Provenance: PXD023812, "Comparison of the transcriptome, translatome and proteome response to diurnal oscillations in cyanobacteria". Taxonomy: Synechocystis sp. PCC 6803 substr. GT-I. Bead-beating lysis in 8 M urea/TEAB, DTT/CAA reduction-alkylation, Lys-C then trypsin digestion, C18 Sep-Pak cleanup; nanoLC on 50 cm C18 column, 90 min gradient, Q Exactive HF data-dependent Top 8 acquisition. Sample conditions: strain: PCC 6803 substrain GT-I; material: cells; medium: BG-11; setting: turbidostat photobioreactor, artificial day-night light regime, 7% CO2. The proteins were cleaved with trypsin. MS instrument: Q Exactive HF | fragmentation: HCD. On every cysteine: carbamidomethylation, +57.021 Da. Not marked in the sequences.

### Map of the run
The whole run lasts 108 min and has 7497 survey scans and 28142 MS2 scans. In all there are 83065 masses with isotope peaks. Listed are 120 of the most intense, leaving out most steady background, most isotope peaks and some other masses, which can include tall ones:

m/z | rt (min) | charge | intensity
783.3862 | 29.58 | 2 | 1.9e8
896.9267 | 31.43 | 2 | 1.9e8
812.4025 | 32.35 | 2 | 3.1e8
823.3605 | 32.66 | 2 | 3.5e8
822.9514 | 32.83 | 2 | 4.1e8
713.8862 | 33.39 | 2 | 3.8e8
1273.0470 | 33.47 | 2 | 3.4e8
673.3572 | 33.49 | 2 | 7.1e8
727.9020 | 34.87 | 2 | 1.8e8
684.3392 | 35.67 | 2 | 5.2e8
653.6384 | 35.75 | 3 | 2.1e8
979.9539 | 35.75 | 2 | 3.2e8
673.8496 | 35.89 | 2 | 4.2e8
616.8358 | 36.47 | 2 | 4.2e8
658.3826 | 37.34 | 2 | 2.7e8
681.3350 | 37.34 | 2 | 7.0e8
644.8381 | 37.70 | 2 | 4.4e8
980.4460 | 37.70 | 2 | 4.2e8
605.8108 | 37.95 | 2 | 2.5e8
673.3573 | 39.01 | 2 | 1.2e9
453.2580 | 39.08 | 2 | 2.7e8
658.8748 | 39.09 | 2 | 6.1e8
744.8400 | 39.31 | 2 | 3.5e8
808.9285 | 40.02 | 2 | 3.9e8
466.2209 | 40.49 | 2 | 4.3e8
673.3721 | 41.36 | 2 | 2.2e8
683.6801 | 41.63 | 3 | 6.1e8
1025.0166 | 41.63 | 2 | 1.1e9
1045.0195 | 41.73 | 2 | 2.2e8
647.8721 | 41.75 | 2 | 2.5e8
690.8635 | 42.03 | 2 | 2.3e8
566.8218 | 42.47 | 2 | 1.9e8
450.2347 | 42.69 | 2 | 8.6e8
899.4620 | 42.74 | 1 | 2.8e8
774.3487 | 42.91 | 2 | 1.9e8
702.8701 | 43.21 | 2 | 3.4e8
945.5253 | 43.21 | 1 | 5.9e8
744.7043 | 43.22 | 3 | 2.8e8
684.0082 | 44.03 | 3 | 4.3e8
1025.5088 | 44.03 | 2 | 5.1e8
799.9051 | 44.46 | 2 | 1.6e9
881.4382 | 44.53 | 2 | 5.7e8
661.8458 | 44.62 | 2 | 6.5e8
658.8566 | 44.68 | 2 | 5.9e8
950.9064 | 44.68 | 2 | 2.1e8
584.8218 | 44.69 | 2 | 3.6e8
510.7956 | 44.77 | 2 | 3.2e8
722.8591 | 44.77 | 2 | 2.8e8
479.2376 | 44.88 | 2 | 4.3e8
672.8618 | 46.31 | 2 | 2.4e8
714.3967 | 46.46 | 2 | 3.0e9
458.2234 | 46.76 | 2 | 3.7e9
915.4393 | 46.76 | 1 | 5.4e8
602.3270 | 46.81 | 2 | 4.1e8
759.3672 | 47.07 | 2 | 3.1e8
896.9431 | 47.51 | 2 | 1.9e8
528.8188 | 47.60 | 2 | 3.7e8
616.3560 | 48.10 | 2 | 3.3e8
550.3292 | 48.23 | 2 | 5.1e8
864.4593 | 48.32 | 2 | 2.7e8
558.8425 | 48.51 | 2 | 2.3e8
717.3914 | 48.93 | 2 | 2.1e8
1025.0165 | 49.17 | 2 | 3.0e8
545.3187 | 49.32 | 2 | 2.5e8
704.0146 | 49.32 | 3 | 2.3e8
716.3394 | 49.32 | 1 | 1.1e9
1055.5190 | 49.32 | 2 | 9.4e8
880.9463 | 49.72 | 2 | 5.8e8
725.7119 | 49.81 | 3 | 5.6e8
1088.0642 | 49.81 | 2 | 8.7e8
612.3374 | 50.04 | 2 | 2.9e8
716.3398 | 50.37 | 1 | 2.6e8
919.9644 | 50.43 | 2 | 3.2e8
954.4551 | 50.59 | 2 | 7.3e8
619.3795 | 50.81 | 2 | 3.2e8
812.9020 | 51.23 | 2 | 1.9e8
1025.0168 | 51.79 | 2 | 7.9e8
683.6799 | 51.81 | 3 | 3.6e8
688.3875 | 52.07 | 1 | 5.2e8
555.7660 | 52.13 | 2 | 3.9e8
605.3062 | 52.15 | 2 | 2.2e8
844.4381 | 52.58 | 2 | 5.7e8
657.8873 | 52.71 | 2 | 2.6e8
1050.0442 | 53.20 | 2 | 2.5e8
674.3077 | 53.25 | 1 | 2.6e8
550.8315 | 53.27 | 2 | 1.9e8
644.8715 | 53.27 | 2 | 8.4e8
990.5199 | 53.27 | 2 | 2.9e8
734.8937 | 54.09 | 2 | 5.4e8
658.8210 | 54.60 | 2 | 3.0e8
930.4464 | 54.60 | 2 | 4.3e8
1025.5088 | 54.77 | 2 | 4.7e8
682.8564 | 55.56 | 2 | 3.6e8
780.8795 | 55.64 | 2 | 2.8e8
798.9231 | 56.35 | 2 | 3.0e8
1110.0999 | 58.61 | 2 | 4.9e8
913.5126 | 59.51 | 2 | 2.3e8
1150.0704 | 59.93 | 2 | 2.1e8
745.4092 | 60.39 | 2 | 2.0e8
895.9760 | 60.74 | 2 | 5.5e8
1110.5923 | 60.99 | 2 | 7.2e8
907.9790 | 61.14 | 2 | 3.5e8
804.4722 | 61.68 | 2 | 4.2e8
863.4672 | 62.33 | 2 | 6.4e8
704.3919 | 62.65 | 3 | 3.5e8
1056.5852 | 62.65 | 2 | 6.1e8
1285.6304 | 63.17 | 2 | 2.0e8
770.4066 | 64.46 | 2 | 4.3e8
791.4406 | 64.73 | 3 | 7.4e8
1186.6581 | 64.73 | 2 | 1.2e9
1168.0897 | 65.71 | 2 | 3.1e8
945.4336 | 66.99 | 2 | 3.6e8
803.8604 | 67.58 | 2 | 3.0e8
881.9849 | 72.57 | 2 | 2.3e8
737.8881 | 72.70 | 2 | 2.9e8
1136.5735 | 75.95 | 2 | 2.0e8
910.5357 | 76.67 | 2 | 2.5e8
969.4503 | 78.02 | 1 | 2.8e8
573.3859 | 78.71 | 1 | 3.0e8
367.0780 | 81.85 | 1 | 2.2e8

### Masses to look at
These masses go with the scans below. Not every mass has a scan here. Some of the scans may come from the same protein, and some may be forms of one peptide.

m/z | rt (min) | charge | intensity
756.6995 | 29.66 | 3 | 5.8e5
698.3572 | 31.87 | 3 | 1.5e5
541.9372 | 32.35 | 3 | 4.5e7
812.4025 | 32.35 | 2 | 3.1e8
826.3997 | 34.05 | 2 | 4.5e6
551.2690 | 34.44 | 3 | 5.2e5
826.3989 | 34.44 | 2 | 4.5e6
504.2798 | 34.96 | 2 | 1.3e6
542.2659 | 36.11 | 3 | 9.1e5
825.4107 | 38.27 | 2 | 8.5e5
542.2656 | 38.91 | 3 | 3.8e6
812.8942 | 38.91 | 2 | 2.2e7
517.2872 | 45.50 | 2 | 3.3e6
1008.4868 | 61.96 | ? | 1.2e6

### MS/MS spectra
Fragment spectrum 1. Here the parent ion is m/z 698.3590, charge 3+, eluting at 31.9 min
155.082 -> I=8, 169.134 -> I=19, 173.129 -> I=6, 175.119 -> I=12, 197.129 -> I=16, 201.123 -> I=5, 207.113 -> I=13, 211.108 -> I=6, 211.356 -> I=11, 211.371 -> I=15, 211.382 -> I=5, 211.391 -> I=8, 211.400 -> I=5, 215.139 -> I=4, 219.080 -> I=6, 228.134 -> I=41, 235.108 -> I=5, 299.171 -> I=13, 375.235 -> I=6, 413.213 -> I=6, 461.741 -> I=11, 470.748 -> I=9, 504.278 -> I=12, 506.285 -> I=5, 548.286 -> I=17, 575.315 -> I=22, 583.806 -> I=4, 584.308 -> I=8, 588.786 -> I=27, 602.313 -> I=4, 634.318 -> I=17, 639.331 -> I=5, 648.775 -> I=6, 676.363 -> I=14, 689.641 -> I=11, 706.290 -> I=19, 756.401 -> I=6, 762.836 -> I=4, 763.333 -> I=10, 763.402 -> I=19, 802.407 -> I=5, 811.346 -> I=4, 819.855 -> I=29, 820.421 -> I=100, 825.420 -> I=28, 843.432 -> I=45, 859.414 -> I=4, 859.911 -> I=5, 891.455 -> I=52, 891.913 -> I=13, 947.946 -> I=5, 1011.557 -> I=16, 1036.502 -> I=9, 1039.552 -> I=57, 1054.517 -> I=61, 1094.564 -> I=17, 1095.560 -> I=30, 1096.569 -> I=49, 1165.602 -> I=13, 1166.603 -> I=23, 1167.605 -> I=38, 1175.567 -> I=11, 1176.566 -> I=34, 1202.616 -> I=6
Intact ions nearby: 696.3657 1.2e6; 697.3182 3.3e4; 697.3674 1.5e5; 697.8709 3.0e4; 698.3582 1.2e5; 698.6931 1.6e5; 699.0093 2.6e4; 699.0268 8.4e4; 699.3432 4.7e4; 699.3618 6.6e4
Peaks accounted for: y1 +R 175.119, y3 +SL 375.235, y4 +E 504.278, y5 +A 575.315, y6 +T 676.363, y7 +S 763.402, y8 +G 820.421, y9 +A 891.455, y10 +Y 1054.517, b7 756.401, b8 +S 843.432, b9(2+) +P 470.748, b10 +V 1039.552, b11 +Y 1202.616, y8-H2O 802.407, y10-H2O 1036.502, b8-H2O 825.420, b8-H2O(2+) 413.213, b9-H2O(2+) 461.741, a2 215.139, a10 1011.557, internal PV-CO 169.134, internal SL-CO 173.129, internal PV 197.129, internal SL 201.123, internal YA-CO 207.113, internal YA 235.108
Plausible peptides:
1) ELARNTASPVYAGSTAESLR - 0.99
Protein: Phycobilisome 32.1 kDa linker polypeptide, phycocyanin-associated, rod 2 (cpcC2, P73204)

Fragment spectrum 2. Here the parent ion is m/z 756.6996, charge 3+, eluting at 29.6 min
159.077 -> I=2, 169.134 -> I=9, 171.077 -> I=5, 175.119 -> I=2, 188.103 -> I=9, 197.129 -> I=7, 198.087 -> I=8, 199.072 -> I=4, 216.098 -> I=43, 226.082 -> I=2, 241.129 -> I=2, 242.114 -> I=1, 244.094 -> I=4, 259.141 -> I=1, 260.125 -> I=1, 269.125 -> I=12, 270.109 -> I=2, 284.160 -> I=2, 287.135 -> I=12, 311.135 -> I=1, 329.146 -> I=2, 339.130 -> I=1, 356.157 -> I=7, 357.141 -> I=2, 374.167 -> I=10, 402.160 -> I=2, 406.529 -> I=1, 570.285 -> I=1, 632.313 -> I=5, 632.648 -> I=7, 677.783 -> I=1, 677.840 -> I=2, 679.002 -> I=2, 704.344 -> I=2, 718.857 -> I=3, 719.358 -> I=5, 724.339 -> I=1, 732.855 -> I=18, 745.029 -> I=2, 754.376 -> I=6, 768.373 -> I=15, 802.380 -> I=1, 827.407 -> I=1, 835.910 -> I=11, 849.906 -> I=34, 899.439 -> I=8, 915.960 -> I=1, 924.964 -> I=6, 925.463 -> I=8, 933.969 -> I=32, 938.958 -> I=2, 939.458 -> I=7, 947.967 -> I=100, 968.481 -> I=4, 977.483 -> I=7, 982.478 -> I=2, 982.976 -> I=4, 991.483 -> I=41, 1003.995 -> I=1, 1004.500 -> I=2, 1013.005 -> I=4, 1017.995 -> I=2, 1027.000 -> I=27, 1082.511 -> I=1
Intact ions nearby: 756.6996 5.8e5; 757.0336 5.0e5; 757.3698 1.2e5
Peaks accounted for: y1 +R 175.119, y14(2+) 704.344, y15(2+) +G 732.855, y16(2+) +A 768.373, y17(2+) +Y 849.906, y18(2+) +V 899.439, y19(2+) +P 947.967, y20(2+) +S 991.483, y21(2+) +A 1027.000, b2 +NT 216.098, b3 +A 287.135, b4 +S 374.167, b6 +PV 570.285, y8-NH3 802.380, y15-NH3(2+) 724.339, y19-H2O(2+) 938.958, y19-NH3(2+) 939.458, y20-H2O(2+) 982.478, y20-NH3(2+) 982.976, y21-H2O(2+) 1017.995, b2-H2O 198.087, b2-NH3 199.072, b3-H2O 269.125, b3-NH3 270.109, b4-H2O 356.157, b4-NH3 357.141, a2 188.103, a3 259.141, internal AS 159.077, internal PV-CO 169.134, internal PV 197.129, internal S(fo)AG-H2O 226.082, internal TAS-H2O 242.114, internal S(fo)AG 244.094, internal TAS 260.125, internal SPV 284.160
Plausible peptides:
1) NTASPVYAGSTAESLRGTS(fo)AGSR - 0.10
2) NTASPVYAGSTAESLRGTSAGS(fo)R - 0.10
3) NTASPVYAGSTAESLRGT(fo)SAGSR - 0.10
Protein: Phycobilisome 32.1 kDa linker polypeptide, phycocyanin-associated, rod 2 (cpcC2, P73204), if the peptide is right

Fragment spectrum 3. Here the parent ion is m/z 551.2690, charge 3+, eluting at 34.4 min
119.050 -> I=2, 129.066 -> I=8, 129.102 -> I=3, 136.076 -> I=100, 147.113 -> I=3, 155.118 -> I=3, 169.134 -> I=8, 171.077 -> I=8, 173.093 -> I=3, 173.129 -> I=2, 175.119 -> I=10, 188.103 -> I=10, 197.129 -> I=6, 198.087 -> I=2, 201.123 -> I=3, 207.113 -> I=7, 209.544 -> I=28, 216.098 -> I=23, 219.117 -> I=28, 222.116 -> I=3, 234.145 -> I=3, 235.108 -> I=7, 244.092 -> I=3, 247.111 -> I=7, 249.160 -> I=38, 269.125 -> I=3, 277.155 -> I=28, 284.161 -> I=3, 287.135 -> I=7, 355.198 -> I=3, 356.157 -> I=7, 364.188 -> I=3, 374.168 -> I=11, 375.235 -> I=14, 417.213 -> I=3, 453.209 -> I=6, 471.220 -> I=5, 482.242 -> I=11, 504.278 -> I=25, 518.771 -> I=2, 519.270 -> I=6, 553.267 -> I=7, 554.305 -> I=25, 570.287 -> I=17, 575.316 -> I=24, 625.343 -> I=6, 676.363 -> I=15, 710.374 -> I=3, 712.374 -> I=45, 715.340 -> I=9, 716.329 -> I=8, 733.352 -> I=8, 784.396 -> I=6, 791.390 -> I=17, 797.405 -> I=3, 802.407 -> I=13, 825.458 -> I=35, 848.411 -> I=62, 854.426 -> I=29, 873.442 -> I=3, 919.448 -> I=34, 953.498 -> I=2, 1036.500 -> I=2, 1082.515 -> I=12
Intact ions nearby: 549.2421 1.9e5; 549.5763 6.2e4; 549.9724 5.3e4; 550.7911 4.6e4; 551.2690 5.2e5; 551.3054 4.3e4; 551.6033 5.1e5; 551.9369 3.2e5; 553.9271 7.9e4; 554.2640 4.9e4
Relative to scan 1, this peptide measures about 441.27 Da lighter. Shared peaks include scan 1's y1, y3, y4, y5 and y6.
Peaks accounted for: y1 +R 175.119, y3 +SL 375.235, y4 +E 504.278, y5 +A 575.316, y6 +T 676.363, y7 +S(fo) 791.390, y8 +G 848.411, y9 +A 919.448, y10 +Y 1082.515, b2 +NT 216.098, b3 +A 287.135, b4 +S 374.168, b5 +P 471.220, b6 +V 570.287, b7 +Y 733.352, b2-H2O 198.087, b3-H2O 269.125, b4-H2O 356.157, b5-H2O 453.209, b6-NH3 553.267, b7-H2O 715.340, b7-NH3 716.329, a2 188.103, internal AG 129.066, internal PV-CO 169.134, internal TA 173.093, internal SL-CO 173.129, internal PV 197.129, internal SL 201.123, internal YA-CO 207.113, internal YA 235.108, internal AGS(fo) 244.092, internal SPV 284.161, internal ASPV 355.198, Y immonium 136.076
Plausible peptides:
1) NTASPVYAGS(fo)TAESLR - 0.90
Protein: Phycobilisome 32.1 kDa linker polypeptide, phycocyanin-associated, rod 2 (cpcC2, P73204)

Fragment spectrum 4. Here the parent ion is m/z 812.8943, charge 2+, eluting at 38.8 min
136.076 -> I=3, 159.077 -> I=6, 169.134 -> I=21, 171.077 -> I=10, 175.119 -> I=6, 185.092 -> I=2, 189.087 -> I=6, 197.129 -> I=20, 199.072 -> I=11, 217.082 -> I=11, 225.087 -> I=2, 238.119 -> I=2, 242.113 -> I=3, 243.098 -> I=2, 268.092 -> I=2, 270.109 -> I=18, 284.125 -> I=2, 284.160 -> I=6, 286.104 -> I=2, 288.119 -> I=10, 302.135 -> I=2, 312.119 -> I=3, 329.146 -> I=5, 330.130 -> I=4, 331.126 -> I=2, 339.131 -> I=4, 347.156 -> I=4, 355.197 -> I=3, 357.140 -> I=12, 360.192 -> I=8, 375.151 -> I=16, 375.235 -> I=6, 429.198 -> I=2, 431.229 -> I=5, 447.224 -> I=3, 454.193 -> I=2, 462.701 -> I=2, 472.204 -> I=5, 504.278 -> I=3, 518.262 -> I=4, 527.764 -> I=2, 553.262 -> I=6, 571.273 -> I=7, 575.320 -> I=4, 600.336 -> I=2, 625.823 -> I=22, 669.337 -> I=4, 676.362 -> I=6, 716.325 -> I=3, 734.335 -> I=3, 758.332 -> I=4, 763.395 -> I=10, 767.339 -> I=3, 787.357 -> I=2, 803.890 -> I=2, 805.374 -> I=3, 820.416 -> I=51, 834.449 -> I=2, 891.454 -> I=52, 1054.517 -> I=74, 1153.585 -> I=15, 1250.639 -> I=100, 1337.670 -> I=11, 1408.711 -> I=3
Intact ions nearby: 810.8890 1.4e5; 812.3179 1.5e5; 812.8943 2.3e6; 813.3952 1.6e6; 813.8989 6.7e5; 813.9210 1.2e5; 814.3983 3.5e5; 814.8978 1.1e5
Compared with scan 3, the neutral mass is about 27.01 Da lighter. Recurring here: that scan's y1, y3, y4, y5 and y6.
Peaks accounted for: y1 +R 175.119, y3 +SL 375.235, y4 +E 504.278, y5 +A 575.320, y6 +T 676.362, y7 +S 763.395, y8 +G 820.416, y9 +A 891.454, y10 +Y 1054.517, y10(2+) 527.764, y11 +V 1153.585, y12 +P 1250.639, y12(2+) 625.823, y13 +S 1337.670, y13(2+) 669.337, y14 +A 1408.711, b2 +N(deam)T 217.082, b3 +A 288.119, b4 +S 375.151, b5 +P 472.204, b6 +V 571.273, b7 +Y 734.335, b8 +A 805.374, b2-H2O 199.072, b3-H2O 270.109, b4-H2O 357.140, b5-H2O 454.193, b6-H2O 553.262, b7-H2O 716.325, b8-H2O 787.357, a2 189.087, a4 347.156, parent-H2O(2+) 803.890, internal AS 159.077, internal PV-CO 169.134, internal SP 185.092, internal PV 197.129, internal TAE-H2O 284.125, internal SPV 284.160, internal TAE 302.135, internal ASPV 355.197, internal PVY 360.192, internal PVYA 431.229, internal SPVY 447.224, Y immonium 136.076
Plausible peptides:
1) N(deam)TASPVYAGSTAESLR - 0.99
Protein: Phycobilisome 32.1 kDa linker polypeptide, phycocyanin-associated, rod 2 (cpcC2, P73204)

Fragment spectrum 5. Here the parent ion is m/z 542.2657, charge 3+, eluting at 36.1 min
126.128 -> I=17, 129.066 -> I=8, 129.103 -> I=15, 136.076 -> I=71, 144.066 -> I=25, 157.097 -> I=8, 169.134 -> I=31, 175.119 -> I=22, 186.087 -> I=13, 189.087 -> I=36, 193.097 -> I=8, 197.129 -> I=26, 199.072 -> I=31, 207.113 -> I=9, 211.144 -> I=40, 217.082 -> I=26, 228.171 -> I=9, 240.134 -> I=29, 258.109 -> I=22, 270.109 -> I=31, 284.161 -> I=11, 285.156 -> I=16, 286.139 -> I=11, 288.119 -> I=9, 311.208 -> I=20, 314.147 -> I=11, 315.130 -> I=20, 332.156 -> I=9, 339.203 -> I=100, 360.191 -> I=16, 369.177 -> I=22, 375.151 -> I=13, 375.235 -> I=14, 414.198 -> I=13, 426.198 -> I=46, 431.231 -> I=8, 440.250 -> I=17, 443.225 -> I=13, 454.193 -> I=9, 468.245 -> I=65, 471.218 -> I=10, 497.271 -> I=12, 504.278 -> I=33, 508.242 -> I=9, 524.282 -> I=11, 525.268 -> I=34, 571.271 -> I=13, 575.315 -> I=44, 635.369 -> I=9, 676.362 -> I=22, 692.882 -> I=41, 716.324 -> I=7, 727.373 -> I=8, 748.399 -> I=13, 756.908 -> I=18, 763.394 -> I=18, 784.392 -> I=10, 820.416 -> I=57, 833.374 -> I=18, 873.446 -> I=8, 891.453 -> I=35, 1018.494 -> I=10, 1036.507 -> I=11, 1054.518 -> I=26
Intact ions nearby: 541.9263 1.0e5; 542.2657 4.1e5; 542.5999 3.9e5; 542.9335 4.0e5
Same neutral mass as scan 4, at another charge, but 3 min earlier. Shared peaks include that scan's y3, y4, y5, y6, y7, y8, y9 and y10.
Peaks accounted for: y1 +R 175.119, y3 +SL 375.235, y4 +E 504.278, y5 +A 575.315, y6 +T 676.362, y7 +S 763.394, y8 +G 820.416, y9 +A 891.453, y10 +Y 1054.518, b2 +N(deam)T 217.082, b3 +A 288.119, b4 +S 375.151, b6 +PV 571.271, y9-H2O 873.446, y10-H2O 1036.507, b2-H2O 199.072, b3-H2O 270.109, b5-H2O 454.193, b7-H2O 716.324, a2 189.087, internal SPV 284.161, internal PVY 360.191, internal PVYA 431.231, Y immonium 136.076
Plausible peptides:
1) N(deam)TASPVYAGSTAESLR - 0.98
Protein: Phycobilisome 32.1 kDa linker polypeptide, phycocyanin-associated, rod 2 (cpcC2, P73204)

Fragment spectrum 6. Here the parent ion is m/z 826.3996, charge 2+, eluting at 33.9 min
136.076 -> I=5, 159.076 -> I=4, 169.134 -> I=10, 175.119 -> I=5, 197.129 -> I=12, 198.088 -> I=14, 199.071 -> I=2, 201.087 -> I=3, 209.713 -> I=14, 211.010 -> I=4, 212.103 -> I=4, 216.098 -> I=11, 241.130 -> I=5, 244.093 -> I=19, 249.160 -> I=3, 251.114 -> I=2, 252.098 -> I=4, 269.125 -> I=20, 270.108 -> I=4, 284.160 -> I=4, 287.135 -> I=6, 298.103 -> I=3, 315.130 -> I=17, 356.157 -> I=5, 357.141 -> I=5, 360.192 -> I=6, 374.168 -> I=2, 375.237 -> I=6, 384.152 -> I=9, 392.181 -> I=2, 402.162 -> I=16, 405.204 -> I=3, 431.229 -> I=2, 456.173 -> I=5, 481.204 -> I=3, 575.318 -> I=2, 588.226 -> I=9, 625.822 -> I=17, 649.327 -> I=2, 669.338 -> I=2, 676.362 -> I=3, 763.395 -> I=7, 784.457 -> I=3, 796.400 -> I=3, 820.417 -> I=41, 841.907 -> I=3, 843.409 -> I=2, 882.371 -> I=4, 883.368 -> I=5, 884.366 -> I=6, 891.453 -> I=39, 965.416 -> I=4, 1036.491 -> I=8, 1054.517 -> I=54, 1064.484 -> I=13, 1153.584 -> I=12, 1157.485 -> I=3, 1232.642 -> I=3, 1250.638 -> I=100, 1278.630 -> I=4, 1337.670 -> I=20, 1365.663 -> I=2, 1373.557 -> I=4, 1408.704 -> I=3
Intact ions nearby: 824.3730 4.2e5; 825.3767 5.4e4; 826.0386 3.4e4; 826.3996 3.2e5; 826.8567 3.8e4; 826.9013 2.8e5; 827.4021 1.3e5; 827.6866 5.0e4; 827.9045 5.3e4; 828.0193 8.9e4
Same neutral mass as scan 3, in a different charge state. A modification may sit on another residue here, which would move the fragments between the two sites. Recurring here: scan 3's b2, b3, y1, y3, y5 and y6.
Peaks accounted for: y1 +R 175.119, y3 +SL 375.237, y5 +AE 575.318, y6 +T 676.362, y7 +S 763.395, y8 +G 820.417, y9 +A 891.453, y10 +Y 1054.517, y11 +V 1153.584, y12 +P 1250.638, y12(2+) 625.822, y13 +S(fo) 1365.663, b2 +NT 216.098, b3 +A 287.135, b4 +S(fo) 402.162, b2-H2O 198.088, b2-NH3 199.071, b3-H2O 269.125, b3-NH3 270.108, b4-H2O 384.152, b5-H2O 481.204, a4 374.168, internal PV-CO 169.134, internal PV 197.129, internal AE 201.087, internal PVY 360.192, internal PVYA 431.229, Y immonium 136.076
Plausible peptides:
1) NTAS(fo)PVYAGSTAESLR - 0.70
2) (fo)-NTASPVYAGSTAESLR - 0.10
3) NT(fo)ASPVYAGSTAESLR - 0.05
Protein: Phycobilisome 32.1 kDa linker polypeptide, phycocyanin-associated, rod 2 (cpcC2, P73204)

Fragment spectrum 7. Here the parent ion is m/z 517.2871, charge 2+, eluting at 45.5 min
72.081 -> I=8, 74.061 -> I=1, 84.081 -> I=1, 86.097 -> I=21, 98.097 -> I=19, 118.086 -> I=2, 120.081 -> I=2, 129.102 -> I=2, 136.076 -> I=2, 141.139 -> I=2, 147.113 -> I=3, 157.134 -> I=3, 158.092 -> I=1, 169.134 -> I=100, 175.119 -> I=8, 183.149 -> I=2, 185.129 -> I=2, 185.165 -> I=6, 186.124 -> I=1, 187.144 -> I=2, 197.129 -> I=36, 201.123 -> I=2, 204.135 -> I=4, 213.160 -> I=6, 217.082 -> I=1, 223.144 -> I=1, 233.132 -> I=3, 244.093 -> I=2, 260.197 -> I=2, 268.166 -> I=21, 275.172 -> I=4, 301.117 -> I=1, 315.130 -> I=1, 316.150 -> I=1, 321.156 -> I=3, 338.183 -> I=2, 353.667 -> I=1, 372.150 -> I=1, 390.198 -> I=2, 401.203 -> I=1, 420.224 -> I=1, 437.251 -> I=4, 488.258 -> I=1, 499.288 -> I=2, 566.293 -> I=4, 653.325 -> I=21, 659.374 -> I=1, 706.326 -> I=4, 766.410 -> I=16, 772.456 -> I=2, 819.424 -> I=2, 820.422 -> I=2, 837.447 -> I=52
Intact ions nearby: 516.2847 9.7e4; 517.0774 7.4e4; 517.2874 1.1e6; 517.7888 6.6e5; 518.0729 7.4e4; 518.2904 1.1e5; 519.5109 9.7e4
Peaks accounted for: y1 +R 175.119, y2 +Y 338.183, y3 +V 437.251, y4 +E 566.293, y5 +S 653.325, y6 +L 766.410, y7 +A 837.447, b2 +(+26)-AV 197.129, b3 +A 268.166, y1-NH3 158.092, y2-NH3 321.156, y3-NH3 420.224, y7-NH3 820.422, a2 169.134, internal AL-CO 157.134, internal AL 185.129, internal LS 201.123, internal SE 217.082, internal SEV 316.150, internal ALSE 401.203, V immonium 72.081, L/I immonium 86.097, Y immonium 136.076
Plausible peptides:
1) (+26)-AVALSEVYR - 0.80
Protein: Phycobilisome 32.1 kDa linker polypeptide, phycocyanin-associated, rod 2 (cpcC2, P73204), if the peptide is right

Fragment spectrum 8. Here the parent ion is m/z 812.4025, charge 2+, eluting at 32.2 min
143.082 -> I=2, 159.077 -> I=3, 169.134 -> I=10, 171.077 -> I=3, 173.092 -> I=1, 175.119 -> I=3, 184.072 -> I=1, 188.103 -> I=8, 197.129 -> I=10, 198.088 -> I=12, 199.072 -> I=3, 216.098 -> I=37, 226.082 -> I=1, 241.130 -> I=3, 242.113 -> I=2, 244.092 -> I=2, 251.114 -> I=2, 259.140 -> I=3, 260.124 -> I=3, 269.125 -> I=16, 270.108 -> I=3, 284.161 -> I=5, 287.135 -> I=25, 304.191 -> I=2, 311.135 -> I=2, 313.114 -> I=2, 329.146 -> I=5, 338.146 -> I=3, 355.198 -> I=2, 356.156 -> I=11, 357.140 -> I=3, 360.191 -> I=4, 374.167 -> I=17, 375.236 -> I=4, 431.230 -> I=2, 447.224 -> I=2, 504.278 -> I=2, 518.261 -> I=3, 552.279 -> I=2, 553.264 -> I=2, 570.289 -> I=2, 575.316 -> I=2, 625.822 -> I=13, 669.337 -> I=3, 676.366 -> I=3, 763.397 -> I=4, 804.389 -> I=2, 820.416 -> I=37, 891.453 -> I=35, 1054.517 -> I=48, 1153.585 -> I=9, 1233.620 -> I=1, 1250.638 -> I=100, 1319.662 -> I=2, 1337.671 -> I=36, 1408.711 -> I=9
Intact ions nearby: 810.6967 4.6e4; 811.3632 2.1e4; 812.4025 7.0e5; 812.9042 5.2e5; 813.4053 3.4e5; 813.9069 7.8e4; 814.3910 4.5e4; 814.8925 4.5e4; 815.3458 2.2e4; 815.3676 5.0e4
Compared with scan 4, this peptide measures about 0.98 Da lighter. Shared peaks include that scan's y9, y10, y11, y12, y12(2+), y13, y13(2+) and y14. Moved by the same mass: that scan's b2 to 216.098, b3 to 287.135, b4 to 374.167, b6 to 570.289, b8 to 804.389.
Peaks accounted for: y1 +R 175.119, y3 +SL 375.236, y4 +E 504.278, y5 +A 575.316, y6 +T 676.366, y7 +S 763.397, y8 +G 820.416, y9 +A 891.453, y10 +Y 1054.517, y11 +V 1153.585, y12 +P 1250.638, y12(2+) 625.822, y13 +S 1337.671, y13(2+) 669.337, y14 +A 1408.711, b2 +NT 216.098, b3 +A 287.135, b4 +S 374.167, b6 +PV 570.289, b8 +YA 804.389, y12-NH3 1233.620, y13-H2O 1319.662, b2-H2O 198.088, b2-NH3 199.072, b3-H2O 269.125, b3-NH3 270.108, b4-H2O 356.156, b4-NH3 357.140, b6-H2O 552.279, b6-NH3 553.264, a2 188.103, a3 259.140, internal AS 159.077, internal PV-CO 169.134, internal TA 173.092, internal PV 197.129, internal TAS-H2O 242.113, internal TAS 260.124, internal SPV 284.161, internal ASPV 355.198, internal PVY 360.191, internal PVYA 431.230, internal SPVY 447.224
Plausible peptides:
1) NTASPVYAGSTAESLR - 0.99
Protein: Phycobilisome 32.1 kDa linker polypeptide, phycocyanin-associated, rod 2 (cpcC2, P73204)

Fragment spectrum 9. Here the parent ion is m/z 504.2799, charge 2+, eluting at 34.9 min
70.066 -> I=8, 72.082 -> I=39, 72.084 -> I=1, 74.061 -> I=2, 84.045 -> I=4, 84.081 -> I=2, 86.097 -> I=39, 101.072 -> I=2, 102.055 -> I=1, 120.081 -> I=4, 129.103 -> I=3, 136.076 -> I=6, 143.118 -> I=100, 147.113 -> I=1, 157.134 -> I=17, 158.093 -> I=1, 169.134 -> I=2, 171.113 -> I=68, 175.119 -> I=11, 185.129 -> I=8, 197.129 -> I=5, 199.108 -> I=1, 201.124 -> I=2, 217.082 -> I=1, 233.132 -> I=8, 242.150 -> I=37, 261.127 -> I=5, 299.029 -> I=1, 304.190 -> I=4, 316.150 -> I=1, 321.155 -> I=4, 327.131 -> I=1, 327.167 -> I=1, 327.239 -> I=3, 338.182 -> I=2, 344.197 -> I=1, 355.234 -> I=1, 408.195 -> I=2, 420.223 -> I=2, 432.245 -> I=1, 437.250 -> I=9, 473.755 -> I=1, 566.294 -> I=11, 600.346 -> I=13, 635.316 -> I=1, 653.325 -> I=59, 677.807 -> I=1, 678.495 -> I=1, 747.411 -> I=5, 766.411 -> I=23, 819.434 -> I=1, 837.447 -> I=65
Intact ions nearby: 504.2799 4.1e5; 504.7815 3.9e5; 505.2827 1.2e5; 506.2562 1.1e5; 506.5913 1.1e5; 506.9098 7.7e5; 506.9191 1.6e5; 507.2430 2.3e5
Peaks accounted for: y1 +R 175.119, y2 +Y 338.182, y3 +V 437.250, y4 +E 566.294, y5 +S 653.325, y5(2+) 327.167, y6 +L 766.411, y7 +A 837.447, b2 +AV 171.113, b3 +A 242.150, b4 +L 355.234, y1-NH3 158.093, y2-NH3 321.155, y3-NH3 420.223, y5-H2O 635.316, y7-H2O 819.434, a2 143.118, a4 327.239, internal AL-CO 157.134, internal AL 185.129, internal LS 201.124, internal SE 217.082, internal SEV 316.150, V immonium 72.082, E-H2O immonium 84.045, L/I immonium 86.097, E immonium 102.055, Y immonium 136.076
Plausible peptides:
1) AVALSEVYR - 0.99
Protein: Phycobilisome 32.1 kDa linker polypeptide, phycocyanin-associated, rod 2 (cpcC2, P73204)

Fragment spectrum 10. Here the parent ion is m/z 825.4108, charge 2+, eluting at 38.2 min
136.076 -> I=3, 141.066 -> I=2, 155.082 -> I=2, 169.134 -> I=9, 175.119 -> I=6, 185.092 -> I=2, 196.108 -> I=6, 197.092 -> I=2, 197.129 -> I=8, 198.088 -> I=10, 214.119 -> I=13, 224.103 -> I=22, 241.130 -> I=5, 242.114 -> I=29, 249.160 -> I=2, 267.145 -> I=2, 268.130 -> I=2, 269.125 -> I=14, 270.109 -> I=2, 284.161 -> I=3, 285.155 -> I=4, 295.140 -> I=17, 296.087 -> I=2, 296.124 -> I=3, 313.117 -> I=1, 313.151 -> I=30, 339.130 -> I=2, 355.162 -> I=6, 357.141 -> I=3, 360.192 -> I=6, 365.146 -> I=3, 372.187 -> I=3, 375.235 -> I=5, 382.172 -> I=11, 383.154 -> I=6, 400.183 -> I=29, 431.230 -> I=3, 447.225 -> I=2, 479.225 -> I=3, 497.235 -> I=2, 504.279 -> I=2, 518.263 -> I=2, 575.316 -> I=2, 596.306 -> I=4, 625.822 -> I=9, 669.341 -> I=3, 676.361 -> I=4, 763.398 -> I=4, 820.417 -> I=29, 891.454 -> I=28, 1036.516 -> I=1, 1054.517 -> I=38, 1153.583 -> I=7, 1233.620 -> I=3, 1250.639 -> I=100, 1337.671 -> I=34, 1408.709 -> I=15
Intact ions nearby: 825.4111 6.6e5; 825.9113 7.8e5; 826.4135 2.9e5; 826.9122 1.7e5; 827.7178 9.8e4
Compared with scan 8, this peptide measures about 26.02 Da heavier. The peaks in common include that scan's y9, y10, y11, y12, y12(2+), y13, y13(2+) and y14. Shifted by that mass: scan 8's b2 to 242.114, b3 to 313.151, b4 to 400.183, b6 to 596.306.
Peaks accounted for: y1 +R 175.119, y3 +SL 375.235, y4 +E 504.279, y5 +A 575.316, y6 +T 676.361, y7 +S 763.398, y8 +G 820.417, y9 +A 891.454, y10 +Y 1054.517, y11 +V 1153.583, y12 +P 1250.639, y12(2+) 625.822, y13 +S 1337.671, y13(2+) 669.341, y14 +A 1408.709, b1 +(+26)-N 141.066, b2 +T 242.114, b3 +A 313.151, b4 +S 400.183, b5 +P 497.235, b6 +V 596.306, y10-H2O 1036.516, y12-NH3 1233.620, b2-H2O 224.103, b3-H2O 295.140, b3-NH3 296.124, b4-H2O 382.172, b4-NH3 383.154, b5-H2O 479.225, a2 214.119, a3 285.155, a4 372.187, internal PV-CO 169.134, internal SP 185.092, internal PV 197.129, internal SPV 284.161, internal PVY 360.192, internal PVYA 431.230, internal SPVY 447.225, Y immonium 136.076
Plausible peptides:
1) (+26)-NTASPVYAGSTAESLR - 0.90
Protein: Phycobilisome 32.1 kDa linker polypeptide, phycocyanin-associated, rod 2 (cpcC2, P73204)

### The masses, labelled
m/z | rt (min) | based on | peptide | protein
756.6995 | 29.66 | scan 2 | NTASPVYAGSTAESLRGTS(fo)AGSR (only a guess) | cpcC2, if the peptide is right
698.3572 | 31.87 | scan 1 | ELARNTASPVYAGSTAESLR | cpcC2
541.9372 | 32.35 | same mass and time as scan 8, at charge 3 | NTASPVYAGSTAESLR | cpcC2
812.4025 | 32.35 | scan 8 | NTASPVYAGSTAESLR | cpcC2
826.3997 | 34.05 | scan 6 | NTAS(fo)PVYAGSTAESLR (site uncertain) | cpcC2
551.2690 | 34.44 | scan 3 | NTASPVYAGS(fo)TAESLR | cpcC2
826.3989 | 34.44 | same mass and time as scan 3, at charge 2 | NTASPVYAGS(fo)TAESLR | cpcC2
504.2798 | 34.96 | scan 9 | AVALSEVYR | cpcC2
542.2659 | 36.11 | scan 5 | N(deam)TASPVYAGSTAESLR | cpcC2
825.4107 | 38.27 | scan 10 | (+26)-NTASPVYAGSTAESLR | cpcC2
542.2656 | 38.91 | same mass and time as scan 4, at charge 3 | N(deam)TASPVYAGSTAESLR | cpcC2
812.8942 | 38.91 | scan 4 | N(deam)TASPVYAGSTAESLR | cpcC2
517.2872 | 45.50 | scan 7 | (+26)-AVALSEVYR (uncertain) | cpcC2, if the peptide is right
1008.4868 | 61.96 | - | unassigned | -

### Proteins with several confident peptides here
- Scans 1, 3, 4, 5, 6, 8, 9 and 10: 3 peptides of Phycobilisome 32.1 kDa linker polypeptide, phycocyanin-associated, rod 2 (cpcC2, P73204). These scans cover residues 75-83 and 193-212 of its 273 residues. Scans 2 and 7 may belong here too.